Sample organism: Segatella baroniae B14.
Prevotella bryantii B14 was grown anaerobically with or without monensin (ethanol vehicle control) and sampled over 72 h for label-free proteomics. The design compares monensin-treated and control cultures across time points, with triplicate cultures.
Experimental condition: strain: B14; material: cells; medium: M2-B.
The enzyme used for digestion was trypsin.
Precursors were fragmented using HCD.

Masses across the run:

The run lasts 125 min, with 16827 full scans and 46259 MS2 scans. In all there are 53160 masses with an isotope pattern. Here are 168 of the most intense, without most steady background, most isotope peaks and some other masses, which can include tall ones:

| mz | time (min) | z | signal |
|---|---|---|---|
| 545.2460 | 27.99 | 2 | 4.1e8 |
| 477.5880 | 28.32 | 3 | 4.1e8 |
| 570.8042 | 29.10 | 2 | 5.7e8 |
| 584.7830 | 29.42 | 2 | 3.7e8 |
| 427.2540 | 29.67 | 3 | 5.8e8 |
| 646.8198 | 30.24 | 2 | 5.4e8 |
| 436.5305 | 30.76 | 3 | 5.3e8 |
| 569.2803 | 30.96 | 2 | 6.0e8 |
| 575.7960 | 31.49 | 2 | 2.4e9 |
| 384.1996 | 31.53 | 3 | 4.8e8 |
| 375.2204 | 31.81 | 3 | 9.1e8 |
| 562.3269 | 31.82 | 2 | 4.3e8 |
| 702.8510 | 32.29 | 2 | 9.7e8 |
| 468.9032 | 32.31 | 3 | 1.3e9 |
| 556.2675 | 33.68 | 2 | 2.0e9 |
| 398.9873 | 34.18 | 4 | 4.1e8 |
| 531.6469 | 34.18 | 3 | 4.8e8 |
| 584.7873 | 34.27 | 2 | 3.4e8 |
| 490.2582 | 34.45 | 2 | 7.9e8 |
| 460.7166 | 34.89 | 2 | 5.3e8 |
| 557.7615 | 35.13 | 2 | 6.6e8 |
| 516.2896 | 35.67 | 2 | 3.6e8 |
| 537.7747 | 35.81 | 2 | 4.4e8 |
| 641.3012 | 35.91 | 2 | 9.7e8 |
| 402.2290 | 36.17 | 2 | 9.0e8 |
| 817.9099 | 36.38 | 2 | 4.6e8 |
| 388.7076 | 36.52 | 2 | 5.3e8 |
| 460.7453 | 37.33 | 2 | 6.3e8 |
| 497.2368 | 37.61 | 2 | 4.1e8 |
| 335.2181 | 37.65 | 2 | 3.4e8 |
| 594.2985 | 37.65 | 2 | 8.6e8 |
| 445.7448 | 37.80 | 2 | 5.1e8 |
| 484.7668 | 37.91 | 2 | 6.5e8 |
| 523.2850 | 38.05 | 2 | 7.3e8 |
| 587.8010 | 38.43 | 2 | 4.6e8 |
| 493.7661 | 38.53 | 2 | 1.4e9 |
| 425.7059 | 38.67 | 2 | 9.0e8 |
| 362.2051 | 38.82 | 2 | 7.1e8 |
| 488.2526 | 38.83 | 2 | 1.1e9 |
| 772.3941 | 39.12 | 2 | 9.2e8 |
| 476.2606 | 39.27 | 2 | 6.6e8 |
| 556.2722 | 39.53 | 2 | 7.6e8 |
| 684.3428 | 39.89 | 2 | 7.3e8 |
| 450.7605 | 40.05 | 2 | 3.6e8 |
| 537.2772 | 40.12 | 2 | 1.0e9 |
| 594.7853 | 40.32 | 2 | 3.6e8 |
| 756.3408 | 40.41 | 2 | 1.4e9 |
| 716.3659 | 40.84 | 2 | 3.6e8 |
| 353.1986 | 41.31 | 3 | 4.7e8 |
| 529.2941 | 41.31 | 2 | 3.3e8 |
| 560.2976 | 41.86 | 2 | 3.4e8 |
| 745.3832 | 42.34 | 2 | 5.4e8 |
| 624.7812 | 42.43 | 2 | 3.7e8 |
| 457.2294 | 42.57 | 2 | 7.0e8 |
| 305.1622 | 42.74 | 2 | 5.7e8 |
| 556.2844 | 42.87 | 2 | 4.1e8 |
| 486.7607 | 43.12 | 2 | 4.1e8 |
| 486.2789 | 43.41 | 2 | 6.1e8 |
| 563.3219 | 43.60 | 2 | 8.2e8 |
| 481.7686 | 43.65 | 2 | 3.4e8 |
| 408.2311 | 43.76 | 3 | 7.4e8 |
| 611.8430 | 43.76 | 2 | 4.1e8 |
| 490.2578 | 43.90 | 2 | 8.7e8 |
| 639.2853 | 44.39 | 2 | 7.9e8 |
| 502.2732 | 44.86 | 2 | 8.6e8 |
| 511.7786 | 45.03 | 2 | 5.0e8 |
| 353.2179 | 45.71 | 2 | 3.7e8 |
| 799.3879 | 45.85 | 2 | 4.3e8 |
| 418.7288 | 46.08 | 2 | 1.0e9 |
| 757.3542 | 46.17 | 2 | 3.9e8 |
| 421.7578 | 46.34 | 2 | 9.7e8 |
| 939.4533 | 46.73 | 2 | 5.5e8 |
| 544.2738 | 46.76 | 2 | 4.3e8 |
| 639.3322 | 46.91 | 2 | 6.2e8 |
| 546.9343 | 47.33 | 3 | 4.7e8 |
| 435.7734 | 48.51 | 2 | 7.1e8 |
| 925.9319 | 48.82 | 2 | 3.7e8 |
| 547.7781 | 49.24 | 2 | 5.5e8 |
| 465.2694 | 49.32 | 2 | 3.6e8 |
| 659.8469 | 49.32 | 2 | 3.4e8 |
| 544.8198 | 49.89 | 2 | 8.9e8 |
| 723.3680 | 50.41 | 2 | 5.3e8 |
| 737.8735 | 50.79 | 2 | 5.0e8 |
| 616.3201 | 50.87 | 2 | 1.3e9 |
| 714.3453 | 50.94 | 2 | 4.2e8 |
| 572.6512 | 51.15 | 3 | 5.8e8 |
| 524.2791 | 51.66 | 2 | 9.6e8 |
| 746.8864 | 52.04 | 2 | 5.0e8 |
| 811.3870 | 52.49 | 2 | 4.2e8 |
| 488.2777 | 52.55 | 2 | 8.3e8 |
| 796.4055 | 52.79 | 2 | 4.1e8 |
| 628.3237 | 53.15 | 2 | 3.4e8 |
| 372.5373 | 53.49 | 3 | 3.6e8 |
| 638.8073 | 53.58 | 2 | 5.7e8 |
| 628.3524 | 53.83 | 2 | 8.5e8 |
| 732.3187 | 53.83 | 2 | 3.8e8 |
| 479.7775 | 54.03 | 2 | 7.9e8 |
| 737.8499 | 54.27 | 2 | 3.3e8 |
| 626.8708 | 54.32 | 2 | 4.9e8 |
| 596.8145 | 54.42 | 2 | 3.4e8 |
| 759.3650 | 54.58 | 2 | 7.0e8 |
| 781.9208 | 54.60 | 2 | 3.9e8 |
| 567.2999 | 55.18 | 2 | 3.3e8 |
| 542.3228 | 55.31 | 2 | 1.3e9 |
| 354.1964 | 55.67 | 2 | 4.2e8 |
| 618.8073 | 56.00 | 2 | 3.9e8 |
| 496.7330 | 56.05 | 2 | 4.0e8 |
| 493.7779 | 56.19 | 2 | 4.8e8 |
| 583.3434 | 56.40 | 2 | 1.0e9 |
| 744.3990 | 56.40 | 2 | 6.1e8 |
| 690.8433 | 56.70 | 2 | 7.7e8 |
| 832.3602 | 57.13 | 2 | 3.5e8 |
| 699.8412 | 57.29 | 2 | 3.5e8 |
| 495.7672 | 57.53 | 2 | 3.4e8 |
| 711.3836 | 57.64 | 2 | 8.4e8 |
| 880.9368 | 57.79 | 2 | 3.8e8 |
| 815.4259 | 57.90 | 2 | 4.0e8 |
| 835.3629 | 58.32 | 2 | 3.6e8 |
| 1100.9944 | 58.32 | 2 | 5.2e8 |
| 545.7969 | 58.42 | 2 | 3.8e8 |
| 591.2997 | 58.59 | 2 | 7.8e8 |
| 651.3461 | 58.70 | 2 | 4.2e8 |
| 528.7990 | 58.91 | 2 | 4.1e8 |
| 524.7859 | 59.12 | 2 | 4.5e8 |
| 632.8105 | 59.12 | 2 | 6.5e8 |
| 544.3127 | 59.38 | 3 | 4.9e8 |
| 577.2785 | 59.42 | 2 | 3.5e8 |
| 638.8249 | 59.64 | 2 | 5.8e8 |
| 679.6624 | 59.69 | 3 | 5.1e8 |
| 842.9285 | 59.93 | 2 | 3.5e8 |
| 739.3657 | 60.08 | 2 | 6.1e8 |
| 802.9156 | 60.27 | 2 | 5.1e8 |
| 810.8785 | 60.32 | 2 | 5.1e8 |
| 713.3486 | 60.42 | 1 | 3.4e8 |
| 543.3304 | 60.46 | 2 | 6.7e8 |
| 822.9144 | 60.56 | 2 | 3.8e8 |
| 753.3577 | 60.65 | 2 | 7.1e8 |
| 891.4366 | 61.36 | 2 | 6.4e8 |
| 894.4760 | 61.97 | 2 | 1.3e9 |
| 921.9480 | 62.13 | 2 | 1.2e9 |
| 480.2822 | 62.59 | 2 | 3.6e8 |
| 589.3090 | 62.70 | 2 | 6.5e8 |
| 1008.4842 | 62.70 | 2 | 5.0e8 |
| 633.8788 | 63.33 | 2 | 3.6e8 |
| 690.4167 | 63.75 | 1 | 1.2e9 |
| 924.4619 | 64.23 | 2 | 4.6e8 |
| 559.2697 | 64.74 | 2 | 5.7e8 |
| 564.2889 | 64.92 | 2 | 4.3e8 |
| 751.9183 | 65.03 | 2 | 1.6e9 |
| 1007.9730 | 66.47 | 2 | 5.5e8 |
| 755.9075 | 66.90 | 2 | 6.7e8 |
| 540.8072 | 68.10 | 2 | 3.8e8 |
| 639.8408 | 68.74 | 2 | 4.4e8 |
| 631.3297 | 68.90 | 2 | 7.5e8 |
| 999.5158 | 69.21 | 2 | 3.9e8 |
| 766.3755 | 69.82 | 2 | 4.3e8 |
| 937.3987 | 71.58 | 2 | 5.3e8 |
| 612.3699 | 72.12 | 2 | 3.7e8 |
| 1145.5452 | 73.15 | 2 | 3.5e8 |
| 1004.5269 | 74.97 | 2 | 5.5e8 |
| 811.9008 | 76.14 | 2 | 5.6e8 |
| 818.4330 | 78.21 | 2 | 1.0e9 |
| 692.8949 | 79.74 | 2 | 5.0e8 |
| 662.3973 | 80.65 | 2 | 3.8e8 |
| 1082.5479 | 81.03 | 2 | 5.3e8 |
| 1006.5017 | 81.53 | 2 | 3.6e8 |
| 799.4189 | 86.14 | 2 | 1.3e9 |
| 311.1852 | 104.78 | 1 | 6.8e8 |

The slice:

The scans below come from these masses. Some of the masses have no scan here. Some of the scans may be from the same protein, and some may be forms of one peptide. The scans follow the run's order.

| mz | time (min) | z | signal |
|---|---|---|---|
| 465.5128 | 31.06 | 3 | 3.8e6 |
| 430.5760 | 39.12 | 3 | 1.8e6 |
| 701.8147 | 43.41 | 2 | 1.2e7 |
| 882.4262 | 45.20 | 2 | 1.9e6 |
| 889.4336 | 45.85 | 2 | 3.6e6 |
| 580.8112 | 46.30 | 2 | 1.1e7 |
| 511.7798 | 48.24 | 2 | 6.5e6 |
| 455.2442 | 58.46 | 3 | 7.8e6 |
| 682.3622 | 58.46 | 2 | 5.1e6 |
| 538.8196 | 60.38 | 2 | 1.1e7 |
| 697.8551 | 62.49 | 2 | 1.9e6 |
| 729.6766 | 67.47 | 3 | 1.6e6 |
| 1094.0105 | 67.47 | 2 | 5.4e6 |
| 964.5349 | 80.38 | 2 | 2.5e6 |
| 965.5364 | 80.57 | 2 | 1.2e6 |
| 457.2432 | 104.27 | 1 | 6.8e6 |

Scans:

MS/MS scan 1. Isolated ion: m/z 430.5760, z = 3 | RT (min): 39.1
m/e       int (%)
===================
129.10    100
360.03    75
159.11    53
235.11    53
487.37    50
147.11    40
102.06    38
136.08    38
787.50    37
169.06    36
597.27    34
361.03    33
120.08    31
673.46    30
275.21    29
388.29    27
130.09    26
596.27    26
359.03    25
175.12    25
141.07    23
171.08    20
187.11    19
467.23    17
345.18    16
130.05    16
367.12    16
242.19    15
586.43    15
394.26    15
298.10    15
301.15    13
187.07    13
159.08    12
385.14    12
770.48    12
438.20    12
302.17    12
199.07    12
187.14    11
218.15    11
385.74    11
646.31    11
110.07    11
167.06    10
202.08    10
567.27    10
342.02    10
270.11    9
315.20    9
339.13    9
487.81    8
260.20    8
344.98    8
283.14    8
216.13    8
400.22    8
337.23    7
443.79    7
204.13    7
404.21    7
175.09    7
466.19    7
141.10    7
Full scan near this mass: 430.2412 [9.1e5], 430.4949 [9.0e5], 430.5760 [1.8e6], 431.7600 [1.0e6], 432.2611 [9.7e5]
Likeliest peptide: EGESVNSVVLKK selected as M+1
Confidence in the match: 99%
From: Beta-galactosidase (PBR_1041, D8DSW0, Segatella baroniae)
Peak identities: 102.06 a1, 129.10 y1-18, 130.09 y1-17, 147.11 y1, 159.08 a2, 169.06 b2-18, 187.07 b2, 275.21 y2, 283.14 internal SVN-18, 298.10 b3-18, 301.15 internal SVN, 337.23 y6^2+, 385.14 b4-18, 385.74 y7-17^2+, 388.29 y3, 394.26 y7^2+, 400.22 internal VNSV, 443.79 y8^2+, 586.43 y5, 673.46 y6, 770.48 y7-17, 787.50 y7

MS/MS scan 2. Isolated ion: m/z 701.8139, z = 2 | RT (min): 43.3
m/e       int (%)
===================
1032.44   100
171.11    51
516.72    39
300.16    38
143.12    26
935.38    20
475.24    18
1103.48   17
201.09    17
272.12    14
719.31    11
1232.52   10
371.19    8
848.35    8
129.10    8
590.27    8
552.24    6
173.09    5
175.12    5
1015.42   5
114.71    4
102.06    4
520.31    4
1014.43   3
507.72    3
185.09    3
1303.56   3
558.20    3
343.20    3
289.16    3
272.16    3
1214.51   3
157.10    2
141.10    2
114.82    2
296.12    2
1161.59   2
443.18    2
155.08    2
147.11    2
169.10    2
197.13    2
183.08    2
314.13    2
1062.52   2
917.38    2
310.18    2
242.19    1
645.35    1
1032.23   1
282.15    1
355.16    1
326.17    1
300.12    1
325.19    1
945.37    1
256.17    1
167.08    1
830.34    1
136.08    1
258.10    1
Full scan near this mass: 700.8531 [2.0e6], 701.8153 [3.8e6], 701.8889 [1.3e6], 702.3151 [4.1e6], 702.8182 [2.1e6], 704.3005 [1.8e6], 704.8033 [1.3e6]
Likeliest peptide: VAEAPSEEDWNR
Confidence in the match: 99%
From: Beta-galactosidase (PBR_1041, D8DSW0, Segatella baroniae)
Peak identities: 102.06 imm. E, 141.10 internal AP-28, 143.12 a2, 157.10 internal PS-28, 167.08 internal PS-18, 169.10 internal AP, 171.11 b2, 173.09 internal AE-28, 175.12 y1, 183.08 internal AE-18, 185.09 internal PS, 201.09 internal AE, 272.12 internal AEA, 272.16 a3, 282.15 b3-18, 289.16 y2, 296.12 internal PSE-18, 300.16 b3, 314.13 internal PSE, 343.20 a4, 371.19 b4, 443.18 internal PSEE, 475.24 y3, 507.72 y8-18^2+, 516.72 y8^2+, 552.24 y9^2+, 558.20 internal PSEED, 590.27 y4, 719.31 y5, 830.34 y6-18, 848.35 y6, 917.38 y7-18, 935.38 y7, 1014.43 y8-18, 1015.42 y8-17, 1032.44 y8, 1103.48 y9, 1214.51 y10-18, 1232.52 y10, 1303.56 y11

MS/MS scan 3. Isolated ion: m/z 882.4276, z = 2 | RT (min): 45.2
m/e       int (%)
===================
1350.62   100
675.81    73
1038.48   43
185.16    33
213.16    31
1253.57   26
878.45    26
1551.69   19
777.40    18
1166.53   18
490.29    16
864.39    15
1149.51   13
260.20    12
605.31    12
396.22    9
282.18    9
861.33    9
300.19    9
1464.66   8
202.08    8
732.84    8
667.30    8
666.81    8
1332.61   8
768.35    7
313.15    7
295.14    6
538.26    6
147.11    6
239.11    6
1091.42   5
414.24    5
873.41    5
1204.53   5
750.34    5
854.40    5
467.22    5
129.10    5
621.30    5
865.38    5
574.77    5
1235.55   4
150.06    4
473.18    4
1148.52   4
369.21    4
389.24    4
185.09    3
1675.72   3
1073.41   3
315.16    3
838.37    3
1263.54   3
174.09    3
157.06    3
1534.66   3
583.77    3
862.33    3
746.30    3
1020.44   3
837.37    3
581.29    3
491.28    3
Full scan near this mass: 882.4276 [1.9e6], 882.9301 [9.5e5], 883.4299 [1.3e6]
Likeliest peptide: VLSNPSQC(+57.02)TTADTELK
Confidence in the match: 99%
From: Beta-galactosidase (PBR_1041, D8DSW0, Segatella baroniae)
Peak identities: 129.10 y1-18, 147.11 y1, 174.09 internal SN-28, 185.09 internal PS, 185.16 a2, 202.08 internal SN, 213.16 b2, 260.20 y2, 282.18 b3-18, 295.14 internal PSQ-18, 300.19 b3, 313.15 internal PSQ, 315.16 internal LSN, 389.24 y3, 396.22 b4-18, 414.24 b4, 473.18 internal PSQC(+57.02), 490.29 y4, 574.77 y10-18^2+, 583.77 y10^2+, 605.31 y5, 666.81 y12-18^2+, 667.30 y12-17^2+, 675.81 y12^2+, 732.84 y13^2+, 777.40 y7, 878.45 y8, 1038.48 y9, 1148.52 y10-18, 1149.51 y10-17, 1166.53 y10, 1235.55 y11-18, 1253.57 y11, 1332.61 y12-18, 1350.62 y12, 1464.66 y13, 1534.66 y14-17, 1551.69 y14

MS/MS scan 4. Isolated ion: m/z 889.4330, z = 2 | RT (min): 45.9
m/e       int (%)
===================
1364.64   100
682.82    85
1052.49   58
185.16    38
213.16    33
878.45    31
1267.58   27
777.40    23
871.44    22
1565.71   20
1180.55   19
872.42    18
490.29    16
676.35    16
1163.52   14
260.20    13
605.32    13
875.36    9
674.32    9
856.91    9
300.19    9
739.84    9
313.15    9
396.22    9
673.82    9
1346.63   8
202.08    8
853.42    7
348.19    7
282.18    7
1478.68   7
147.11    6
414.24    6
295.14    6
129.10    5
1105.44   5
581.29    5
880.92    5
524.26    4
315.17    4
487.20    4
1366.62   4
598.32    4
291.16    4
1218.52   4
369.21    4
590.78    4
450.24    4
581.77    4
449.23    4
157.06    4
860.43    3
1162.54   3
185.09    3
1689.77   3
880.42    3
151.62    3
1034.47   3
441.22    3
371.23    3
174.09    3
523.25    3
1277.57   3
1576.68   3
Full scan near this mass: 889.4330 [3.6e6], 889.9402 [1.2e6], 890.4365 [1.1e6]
Against scan 3, this peptide measures about 14.01 Da heavier. Recurring here: that scan's b3, b4, y1, y2, y4, y5, y7 and y8. Moved by the same mass, divided by the ion's charge: that scan's y9 to 1052.49, y10 to 1180.55, y10^2+ to 590.78, y11 to 1267.58, y12 to 1364.64.
Likeliest peptide: VLSNPSQC(+71.04)TTADTELK
Confidence in the match: 90%
From: Beta-galactosidase (PBR_1041, D8DSW0, Segatella baroniae)
Peak identities: 129.10 y1-18, 147.11 y1, 174.09 internal SN-28, 185.09 internal PS, 185.16 a2, 202.08 internal SN, 213.16 b2, 260.20 y2, 282.18 b3-18, 295.14 internal PSQ-18, 300.19 b3, 313.15 internal PSQ, 315.17 internal LSN, 371.23 y3-18, 396.22 b4-18, 414.24 b4, 487.20 internal PSQC(+71.04), 490.29 y4, 581.29 b6-17, 581.77 y10-18^2+, 590.78 y10^2+, 598.32 b6, 605.32 y5, 673.82 y12-18^2+, 674.32 y12-18^2+ isotope, 676.35 y6, 682.82 y12^2+, 739.84 y13^2+, 777.40 y7, 878.45 y8, 880.42 prec-18^2+, 880.92 prec-17^2+, 1034.47 y9-18, 1052.49 y9, 1162.54 y10-18, 1163.52 y10-17, 1180.55 y10, 1267.58 y11, 1346.63 y12-18, 1364.64 y12, 1478.68 y13, 1565.71 y14

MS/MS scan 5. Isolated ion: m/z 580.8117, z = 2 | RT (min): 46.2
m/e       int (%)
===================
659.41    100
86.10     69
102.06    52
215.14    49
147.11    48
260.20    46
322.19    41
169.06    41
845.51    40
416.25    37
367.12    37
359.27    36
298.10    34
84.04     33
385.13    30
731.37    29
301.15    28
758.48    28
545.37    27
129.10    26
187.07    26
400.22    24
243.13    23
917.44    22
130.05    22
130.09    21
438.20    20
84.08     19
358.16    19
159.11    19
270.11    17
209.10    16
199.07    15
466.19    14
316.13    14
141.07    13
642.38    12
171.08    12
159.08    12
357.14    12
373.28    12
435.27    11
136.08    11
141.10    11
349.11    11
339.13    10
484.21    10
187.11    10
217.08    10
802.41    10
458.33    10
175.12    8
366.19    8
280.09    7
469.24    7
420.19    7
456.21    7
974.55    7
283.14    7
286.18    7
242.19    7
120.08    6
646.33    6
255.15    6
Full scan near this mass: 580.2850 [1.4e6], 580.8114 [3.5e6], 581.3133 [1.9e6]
Likeliest peptide: EGESVNSVVLK
Confidence in the match: 99%
From: Beta-galactosidase (PBR_1041, D8DSW0, Segatella baroniae)
Peak identities: 84.04 imm. E-18, 84.08 imm. K-17, 86.10 imm. L/I, 102.06 a1, 129.10 y1-18, 130.09 y1-17, 147.11 y1, 159.08 a2, 159.11 internal SV-28, 169.06 b2-18, 187.07 b2, 187.11 internal SV, 199.07 internal ES-18, 217.08 internal ES, 242.19 y2-18, 260.20 y2, 283.14 internal SVN-18, 286.18 internal SVV, 298.10 b3-18, 301.15 internal SVN, 359.27 y3, 385.13 b4-18, 400.22 internal VNSV, 458.33 y4, 545.37 y5, 642.38 y6-17, 659.41 y6, 758.48 y7, 845.51 y8, 974.55 y9

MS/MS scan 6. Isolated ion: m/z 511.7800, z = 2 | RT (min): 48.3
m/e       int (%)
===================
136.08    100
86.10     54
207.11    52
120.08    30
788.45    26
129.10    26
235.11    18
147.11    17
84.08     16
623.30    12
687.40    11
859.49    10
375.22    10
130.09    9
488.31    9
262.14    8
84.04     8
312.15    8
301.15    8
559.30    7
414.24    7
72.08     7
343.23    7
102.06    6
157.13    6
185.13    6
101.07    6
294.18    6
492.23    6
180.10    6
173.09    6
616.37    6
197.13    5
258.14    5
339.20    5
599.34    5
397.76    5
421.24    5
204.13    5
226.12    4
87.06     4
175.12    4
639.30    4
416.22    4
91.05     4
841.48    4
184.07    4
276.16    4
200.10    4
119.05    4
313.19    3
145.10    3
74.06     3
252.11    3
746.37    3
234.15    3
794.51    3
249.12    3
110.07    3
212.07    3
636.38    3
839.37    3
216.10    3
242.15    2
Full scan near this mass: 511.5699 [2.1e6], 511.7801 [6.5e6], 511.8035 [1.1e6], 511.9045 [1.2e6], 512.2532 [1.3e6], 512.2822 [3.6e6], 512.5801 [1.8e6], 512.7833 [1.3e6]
Likeliest peptide: YATAQLLDK
Confidence in the match: 99%
From: Beta-galactosidase (PBR_1041, D8DSW0, Segatella baroniae)
Peak identities: 74.06 imm. T, 84.04 imm. Q-17, 84.08 imm. K-17, 86.10 imm. L/I, 101.07 imm. Q, 129.10 y1-18, 130.09 y1-17, 136.08 imm. Y, 145.10 internal AT-28, 147.11 y1, 173.09 internal AT, 200.10 internal AQ, 207.11 a2, 235.11 b2, 242.15 internal QL, 262.14 y2, 301.15 internal TAQ, 313.19 internal AQL, 375.22 y3, 414.24 internal TAQL, 421.24 y8-18^2+, 488.31 y4, 599.34 y5-17, 616.37 y5, 687.40 y6, 788.45 y7, 841.48 y8-18, 859.49 y8

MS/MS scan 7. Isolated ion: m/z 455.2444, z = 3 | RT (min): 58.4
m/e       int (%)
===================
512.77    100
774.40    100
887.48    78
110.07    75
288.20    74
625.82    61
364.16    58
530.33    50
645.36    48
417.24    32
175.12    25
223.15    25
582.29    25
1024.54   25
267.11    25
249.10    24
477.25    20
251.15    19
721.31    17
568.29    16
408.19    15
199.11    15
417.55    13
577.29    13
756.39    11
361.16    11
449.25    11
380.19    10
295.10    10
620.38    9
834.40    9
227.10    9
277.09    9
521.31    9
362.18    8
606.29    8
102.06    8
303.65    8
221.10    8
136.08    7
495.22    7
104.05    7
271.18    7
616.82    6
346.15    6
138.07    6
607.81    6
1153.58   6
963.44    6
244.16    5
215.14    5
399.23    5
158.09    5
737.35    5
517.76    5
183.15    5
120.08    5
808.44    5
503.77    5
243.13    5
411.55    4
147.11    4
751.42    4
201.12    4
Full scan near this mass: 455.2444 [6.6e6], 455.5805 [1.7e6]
Likeliest peptide: LPEHIEDLELR
Confidence in the match: 99%
From: Beta-galactosidase (PBR_1041, D8DSW0, Segatella baroniae)
Peak identities: 102.06 imm. E, 110.07 imm. H, 158.09 y1-17, 175.12 y1, 183.15 a2, 199.11 internal PE-28, 215.14 internal IE-28, 223.15 internal HI-28, 227.10 internal PE, 243.13 internal IE, 249.10 internal EH-18, 251.15 internal HI, 267.11 internal EH, 271.18 y2-17, 288.20 y2, 346.15 internal PEH-18, 362.18 internal EHI-18, 364.16 internal PEH, 380.19 internal EHI, 399.23 y3-18, 417.24 y3, 417.55 y10^3+, 449.25 a4, 477.25 b4, 495.22 internal HIED, 503.77 y8-18^2+, 512.77 y8^2+, 530.33 y4, 568.29 y9-18^2+, 577.29 y9^2+, 606.29 internal PEHIE, 616.82 y10-18^2+, 625.82 y10^2+, 645.36 y5, 721.31 internal PEHIED, 756.39 y6-18, 774.40 y6, 834.40 b7, 887.48 y7, 1024.54 y8, 1153.58 y9

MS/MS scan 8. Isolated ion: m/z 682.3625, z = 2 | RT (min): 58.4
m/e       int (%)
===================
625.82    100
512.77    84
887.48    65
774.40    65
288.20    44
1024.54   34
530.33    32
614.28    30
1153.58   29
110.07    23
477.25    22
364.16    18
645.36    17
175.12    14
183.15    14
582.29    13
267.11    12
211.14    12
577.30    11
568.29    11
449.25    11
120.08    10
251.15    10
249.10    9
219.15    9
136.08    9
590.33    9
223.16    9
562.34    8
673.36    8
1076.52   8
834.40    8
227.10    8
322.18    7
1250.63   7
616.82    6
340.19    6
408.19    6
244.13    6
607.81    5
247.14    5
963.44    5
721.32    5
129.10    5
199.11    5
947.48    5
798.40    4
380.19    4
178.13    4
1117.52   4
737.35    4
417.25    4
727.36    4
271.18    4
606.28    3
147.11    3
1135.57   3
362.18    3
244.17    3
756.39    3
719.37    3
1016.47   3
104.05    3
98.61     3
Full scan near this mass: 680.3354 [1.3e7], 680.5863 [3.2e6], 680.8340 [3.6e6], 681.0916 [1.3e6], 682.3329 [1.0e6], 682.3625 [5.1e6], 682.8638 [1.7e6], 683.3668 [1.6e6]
The same neutral mass as scan 7, at another charge and at about the same time. Shared peaks include that scan's y5, y6, y7, y8, y8^2+, y9, y9^2+ and y10^2+.
Likeliest peptide: LPEHIEDLELR
Confidence in the match: 99%
From: Beta-galactosidase (PBR_1041, D8DSW0, Segatella baroniae)
Peak identities: 110.07 imm. H, 175.12 y1, 183.15 a2, 199.11 internal PE-28, 211.14 b2, 223.16 internal HI-28, 227.10 internal PE, 249.10 internal EH-18, 251.15 internal HI, 267.11 internal EH, 271.18 y2-17, 288.20 y2, 322.18 b3-18, 340.19 b3, 362.18 internal EHI-18, 364.16 internal PEH, 380.19 internal EHI, 417.25 y3, 449.25 a4, 477.25 b4, 512.77 y8^2+, 530.33 y4, 562.34 a5, 568.29 y9-18^2+, 577.30 y9^2+, 590.33 b5, 616.82 y10-18^2+, 625.82 y10^2+, 645.36 y5, 673.36 prec-18^2+, 719.37 b6, 721.32 internal PEHIED, 756.39 y6-18, 774.40 y6, 834.40 b7, 887.48 y7, 947.48 b8, 1024.54 y8, 1076.52 b9, 1135.57 y9-18, 1153.58 y9, 1250.63 y10

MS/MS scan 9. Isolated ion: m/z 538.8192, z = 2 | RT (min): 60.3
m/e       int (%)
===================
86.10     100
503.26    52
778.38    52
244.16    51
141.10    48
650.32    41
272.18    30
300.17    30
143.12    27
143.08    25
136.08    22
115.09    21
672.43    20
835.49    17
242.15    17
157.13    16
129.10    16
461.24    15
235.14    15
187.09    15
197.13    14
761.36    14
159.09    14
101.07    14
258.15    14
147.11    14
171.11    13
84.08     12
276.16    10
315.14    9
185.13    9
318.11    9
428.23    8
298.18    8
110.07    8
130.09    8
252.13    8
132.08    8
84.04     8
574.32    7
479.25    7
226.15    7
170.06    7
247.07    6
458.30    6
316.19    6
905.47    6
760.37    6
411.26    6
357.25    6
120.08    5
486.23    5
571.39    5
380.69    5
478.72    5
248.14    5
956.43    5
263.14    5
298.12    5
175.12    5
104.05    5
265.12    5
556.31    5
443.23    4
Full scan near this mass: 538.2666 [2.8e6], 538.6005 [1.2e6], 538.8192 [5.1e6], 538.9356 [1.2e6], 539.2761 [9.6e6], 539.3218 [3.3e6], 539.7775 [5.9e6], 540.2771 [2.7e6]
Likeliest peptide: AAVYTITIPK
Confidence in the match: 99%
From: Beta-galactosidase (PBR_1041, D8DSW0, Segatella baroniae)
Peak identities: 84.08 imm. K-17, 86.10 imm. L/I, 115.09 a2, 129.10 y1-18, 130.09 y1-17, 136.08 imm. Y, 143.08 b2, 147.11 y1, 226.15 y2-18, 242.15 b3, 244.16 y2, 298.18 internal TIT-18, 316.19 internal TIT, 357.25 y3, 458.30 y4, 479.25 internal YTIT, 672.43 y6, 835.49 y7
Probable second peptide in the scan: LWQFPSGSR, 2+, precursor 539.28. Ions: 175.12 y1, 300.17 b2, 428.23 b3, 503.26 y5, 650.32 y6, 778.38 y7

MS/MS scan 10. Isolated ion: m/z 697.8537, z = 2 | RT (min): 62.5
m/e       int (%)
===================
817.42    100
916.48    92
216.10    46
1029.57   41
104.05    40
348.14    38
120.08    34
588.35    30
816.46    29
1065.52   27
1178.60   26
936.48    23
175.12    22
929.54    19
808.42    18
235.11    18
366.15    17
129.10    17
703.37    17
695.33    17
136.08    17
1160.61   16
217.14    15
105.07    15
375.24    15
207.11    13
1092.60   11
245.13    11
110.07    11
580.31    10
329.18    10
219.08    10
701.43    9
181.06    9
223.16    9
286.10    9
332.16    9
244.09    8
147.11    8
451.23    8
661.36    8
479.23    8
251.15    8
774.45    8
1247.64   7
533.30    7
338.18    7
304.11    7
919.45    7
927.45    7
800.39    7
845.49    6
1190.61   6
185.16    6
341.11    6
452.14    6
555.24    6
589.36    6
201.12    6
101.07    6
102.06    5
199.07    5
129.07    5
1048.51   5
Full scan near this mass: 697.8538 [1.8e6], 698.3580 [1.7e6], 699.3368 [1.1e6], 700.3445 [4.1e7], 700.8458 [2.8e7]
Likeliest peptide: FSMLVNDNVTVR
Confidence in the match: 90%
From: Beta-galactosidase (PBR_1041, D8DSW0, Segatella baroniae)
Peak identities: 104.05 imm. M, 120.08 imm. F, 175.12 y1, 201.12 internal VT, 207.11 a2, 217.14 internal ML-28, 219.08 internal SM, 235.11 b2, 245.13 internal ML, 332.16 internal SML, 348.14 b3-18, 366.15 b3, 375.24 y3, 451.23 a4, 479.23 b4, 588.35 y5, 703.37 y6, 800.39 y7-17, 817.42 y7, 916.48 y8, 1029.57 y9, 1160.61 y10, 1247.64 y11
Probable second peptide in the scan: SSEYIDLQTIAR, 2+, precursor 698.36. Ions: 304.11 b3, 701.43 y6, 816.46 y7, 929.54 y8, 1092.60 y9

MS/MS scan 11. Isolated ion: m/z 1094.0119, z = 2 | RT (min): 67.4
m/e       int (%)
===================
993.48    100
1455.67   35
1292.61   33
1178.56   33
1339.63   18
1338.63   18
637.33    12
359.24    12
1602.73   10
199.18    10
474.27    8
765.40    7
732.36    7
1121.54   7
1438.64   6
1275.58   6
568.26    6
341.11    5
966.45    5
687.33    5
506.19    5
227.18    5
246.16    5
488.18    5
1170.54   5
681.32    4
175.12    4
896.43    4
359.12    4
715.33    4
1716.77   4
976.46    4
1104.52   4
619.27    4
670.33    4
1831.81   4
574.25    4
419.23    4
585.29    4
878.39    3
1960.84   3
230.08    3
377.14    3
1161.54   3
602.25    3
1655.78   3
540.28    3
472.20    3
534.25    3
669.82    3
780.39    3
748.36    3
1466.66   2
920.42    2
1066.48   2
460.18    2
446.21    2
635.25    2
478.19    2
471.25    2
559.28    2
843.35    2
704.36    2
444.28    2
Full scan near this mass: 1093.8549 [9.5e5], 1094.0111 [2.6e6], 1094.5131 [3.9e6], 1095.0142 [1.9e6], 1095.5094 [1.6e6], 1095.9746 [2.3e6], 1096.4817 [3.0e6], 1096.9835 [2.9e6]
Likeliest peptide: LIEDNFYNGQPMQYDIAR
Confidence in the match: 99%
From: Beta-galactosidase (PBR_1041, D8DSW0, Segatella baroniae)
Peak identities: 175.12 y1, 199.18 a2, 227.18 b2, 230.08 internal DN, 246.16 y2, 341.11 internal EDN-18, 359.12 internal EDN, 359.24 y3, 471.25 b4, 474.27 y4, 506.19 internal EDNF, 568.26 b5-17, 585.29 b5, 635.25 internal PMQYD, 637.33 y5, 704.36 a6, 715.33 b6-17, 732.36 b6, 748.36 y6-17, 878.39 b7-17, 896.43 y7, 976.46 y8-17, 993.48 y8, 1066.48 b9, 1104.52 y9-17, 1121.54 y9, 1161.54 y10-17, 1178.56 y10, 1275.58 y11-17, 1292.61 y11, 1438.64 y12-17, 1455.67 y12, 1602.73 y13, 1716.77 y14, 1831.81 y15, 1960.84 y16

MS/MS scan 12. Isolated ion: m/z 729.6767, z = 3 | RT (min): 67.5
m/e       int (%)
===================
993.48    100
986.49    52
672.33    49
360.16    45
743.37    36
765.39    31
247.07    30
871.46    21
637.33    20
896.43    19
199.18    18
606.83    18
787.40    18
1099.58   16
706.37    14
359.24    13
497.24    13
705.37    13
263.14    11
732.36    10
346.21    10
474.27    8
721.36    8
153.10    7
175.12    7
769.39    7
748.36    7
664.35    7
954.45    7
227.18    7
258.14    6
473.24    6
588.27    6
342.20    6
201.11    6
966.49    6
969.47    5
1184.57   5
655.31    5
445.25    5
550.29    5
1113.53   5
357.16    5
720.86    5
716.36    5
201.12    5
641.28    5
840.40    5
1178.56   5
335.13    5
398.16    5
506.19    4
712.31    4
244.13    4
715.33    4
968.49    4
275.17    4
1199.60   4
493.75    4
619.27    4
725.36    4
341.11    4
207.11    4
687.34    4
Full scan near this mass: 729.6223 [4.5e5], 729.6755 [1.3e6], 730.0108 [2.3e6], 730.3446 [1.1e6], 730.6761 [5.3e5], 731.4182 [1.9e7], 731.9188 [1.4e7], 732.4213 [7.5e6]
Same neutral mass as scan 11, at another charge and at about the same time. Shared peaks include that scan's b6, y1, y3, y4, y5, y7, y8 and y10.
Likeliest peptide: LIEDNFYNGQPMQYDIAR
Confidence in the match: 99%
From: Beta-galactosidase (PBR_1041, D8DSW0, Segatella baroniae)
Peak identities: 175.12 y1, 199.18 a2, 227.18 b2, 335.13 internal YNG, 357.16 internal QPM, 359.24 y3, 474.27 y4, 497.24 y8^2+, 506.19 internal EDNF, 637.33 y5, 715.33 b6-17, 732.36 b6, 748.36 y6-17, 765.39 y6, 896.43 y7, 993.48 y8, 1178.56 y10

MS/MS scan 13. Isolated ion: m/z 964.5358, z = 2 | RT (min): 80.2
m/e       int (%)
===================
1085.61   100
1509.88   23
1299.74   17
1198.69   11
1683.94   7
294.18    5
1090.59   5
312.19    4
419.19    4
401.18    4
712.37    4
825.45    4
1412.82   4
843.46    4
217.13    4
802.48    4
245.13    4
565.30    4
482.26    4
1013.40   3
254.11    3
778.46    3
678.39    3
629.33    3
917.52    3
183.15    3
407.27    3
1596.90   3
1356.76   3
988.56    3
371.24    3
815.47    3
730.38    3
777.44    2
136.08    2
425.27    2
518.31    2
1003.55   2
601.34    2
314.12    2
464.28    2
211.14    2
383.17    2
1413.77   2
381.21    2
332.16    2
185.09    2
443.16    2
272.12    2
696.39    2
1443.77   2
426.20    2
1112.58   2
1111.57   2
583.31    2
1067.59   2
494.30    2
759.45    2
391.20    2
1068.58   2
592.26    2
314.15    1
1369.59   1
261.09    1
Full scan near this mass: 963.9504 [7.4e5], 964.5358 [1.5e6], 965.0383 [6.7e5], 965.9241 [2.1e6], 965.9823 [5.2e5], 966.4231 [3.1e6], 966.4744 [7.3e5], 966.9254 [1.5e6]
Likeliest peptide: FPSSPITIPAGTAGIFPVR
Confidence in the match: 99%
From: Beta-galactosidase (PBR_1041, D8DSW0, Segatella baroniae)
Peak identities: 183.15 internal PI-28, 185.09 internal PS, 211.14 internal PI, 217.13 a2, 245.13 b2, 254.11 internal PSS-18, 272.12 internal PSS, 294.18 internal PIT-18, 312.19 internal PIT, 314.15 b3-18, 332.16 b3, 371.24 y3, 391.20 a4, 401.18 b4-18, 419.19 b4, 425.27 internal PITI, 482.26 internal PSSPI, 518.31 y4, 583.31 internal PSSPIT, 601.34 a6, 629.33 b6, 712.37 b7-18, 730.38 b7, 759.45 y7, 825.45 b8-18, 843.46 b8, 917.52 y9, 988.56 y10, 1067.59 y11-18, 1068.58 b11, 1085.61 y11, 1198.69 y12, 1299.74 y13, 1412.82 y14, 1509.88 y15, 1596.90 y16, 1683.94 y17

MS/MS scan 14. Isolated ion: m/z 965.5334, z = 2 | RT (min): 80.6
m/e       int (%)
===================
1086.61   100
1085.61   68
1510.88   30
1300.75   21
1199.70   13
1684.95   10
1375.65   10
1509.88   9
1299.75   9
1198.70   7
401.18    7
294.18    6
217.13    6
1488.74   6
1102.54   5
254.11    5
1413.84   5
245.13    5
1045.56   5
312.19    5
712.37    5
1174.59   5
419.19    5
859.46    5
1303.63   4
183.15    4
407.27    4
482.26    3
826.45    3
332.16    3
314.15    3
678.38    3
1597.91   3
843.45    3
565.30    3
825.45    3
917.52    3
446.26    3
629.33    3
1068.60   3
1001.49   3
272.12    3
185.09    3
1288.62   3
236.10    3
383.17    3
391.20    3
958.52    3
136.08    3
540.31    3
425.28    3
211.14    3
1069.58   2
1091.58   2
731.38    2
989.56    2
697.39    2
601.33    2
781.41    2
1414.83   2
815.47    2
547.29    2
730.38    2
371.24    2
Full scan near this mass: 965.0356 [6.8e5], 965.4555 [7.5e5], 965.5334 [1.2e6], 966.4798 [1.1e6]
Likeliest peptide: FPSSPITIPAGTAGIFPVR selected as M+2
Confidence in the match: 90%
From: Beta-galactosidase (PBR_1041, D8DSW0, Segatella baroniae)
Peak identities: 217.13 a2, 245.13 b2, 254.11 internal PSS-18, 272.12 internal PSS, 294.18 internal PIT-18, 312.19 internal PIT, 314.15 b3-18, 332.16 b3, 371.24 y3, 391.20 a4, 401.18 b4-18, 419.19 b4, 425.28 internal PITI, 482.26 internal PSSPI, 601.33 a6, 629.33 b6, 712.37 b7-18, 730.38 b7, 731.38 b7 isotope, 815.47 a8, 825.45 b8-18, 826.45 b8-18 isotope, 843.45 b8, 917.52 y9, 1068.60 y11-17, 1085.61 y11, 1086.61 y11 isotope, 1198.70 y12, 1199.70 y12 isotope, 1299.75 y13, 1300.75 y13 isotope, 1509.88 y15, 1510.88 y15 isotope

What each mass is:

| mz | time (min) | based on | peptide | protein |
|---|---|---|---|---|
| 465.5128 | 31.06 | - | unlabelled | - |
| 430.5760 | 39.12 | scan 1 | EGESVNSVVLKK selected as M+1 | Beta-galactosidase (D8DSW0) |
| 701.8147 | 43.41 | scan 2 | VAEAPSEEDWNR | Beta-galactosidase (D8DSW0) |
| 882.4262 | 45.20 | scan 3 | VLSNPSQC(+57.02)TTADTELK | Beta-galactosidase (D8DSW0) |
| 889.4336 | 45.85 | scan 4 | VLSNPSQC(+71.04)TTADTELK | Beta-galactosidase (D8DSW0) |
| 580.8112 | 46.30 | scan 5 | EGESVNSVVLK | Beta-galactosidase (D8DSW0) |
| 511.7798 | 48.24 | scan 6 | YATAQLLDK | Beta-galactosidase (D8DSW0) |
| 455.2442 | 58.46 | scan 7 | LPEHIEDLELR | Beta-galactosidase (D8DSW0) |
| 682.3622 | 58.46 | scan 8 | LPEHIEDLELR | Beta-galactosidase (D8DSW0) |
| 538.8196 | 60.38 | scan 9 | AAVYTITIPK | Beta-galactosidase (D8DSW0) |
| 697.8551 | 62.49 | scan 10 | FSMLVNDNVTVR | Beta-galactosidase (D8DSW0) |
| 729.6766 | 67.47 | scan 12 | LIEDNFYNGQPMQYDIAR | Beta-galactosidase (D8DSW0) |
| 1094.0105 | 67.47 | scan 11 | LIEDNFYNGQPMQYDIAR | Beta-galactosidase (D8DSW0) |
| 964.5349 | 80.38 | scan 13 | FPSSPITIPAGTAGIFPVR | Beta-galactosidase (D8DSW0) |
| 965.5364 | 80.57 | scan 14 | FPSSPITIPAGTAGIFPVR selected as M+2 | Beta-galactosidase (D8DSW0) |
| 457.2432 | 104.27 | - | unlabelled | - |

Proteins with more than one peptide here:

- Scans 1, 2, 3, 4, 5, 6, 7, 8, 9, 10, 11, 12, 13 and 14: 10 peptides of Beta-galactosidase (PBR_1041, D8DSW0, Segatella baroniae). These scans cover residues 446-464, 470-478, 541-552, 570-607, 635-663 and 683-694 of its 696 residues.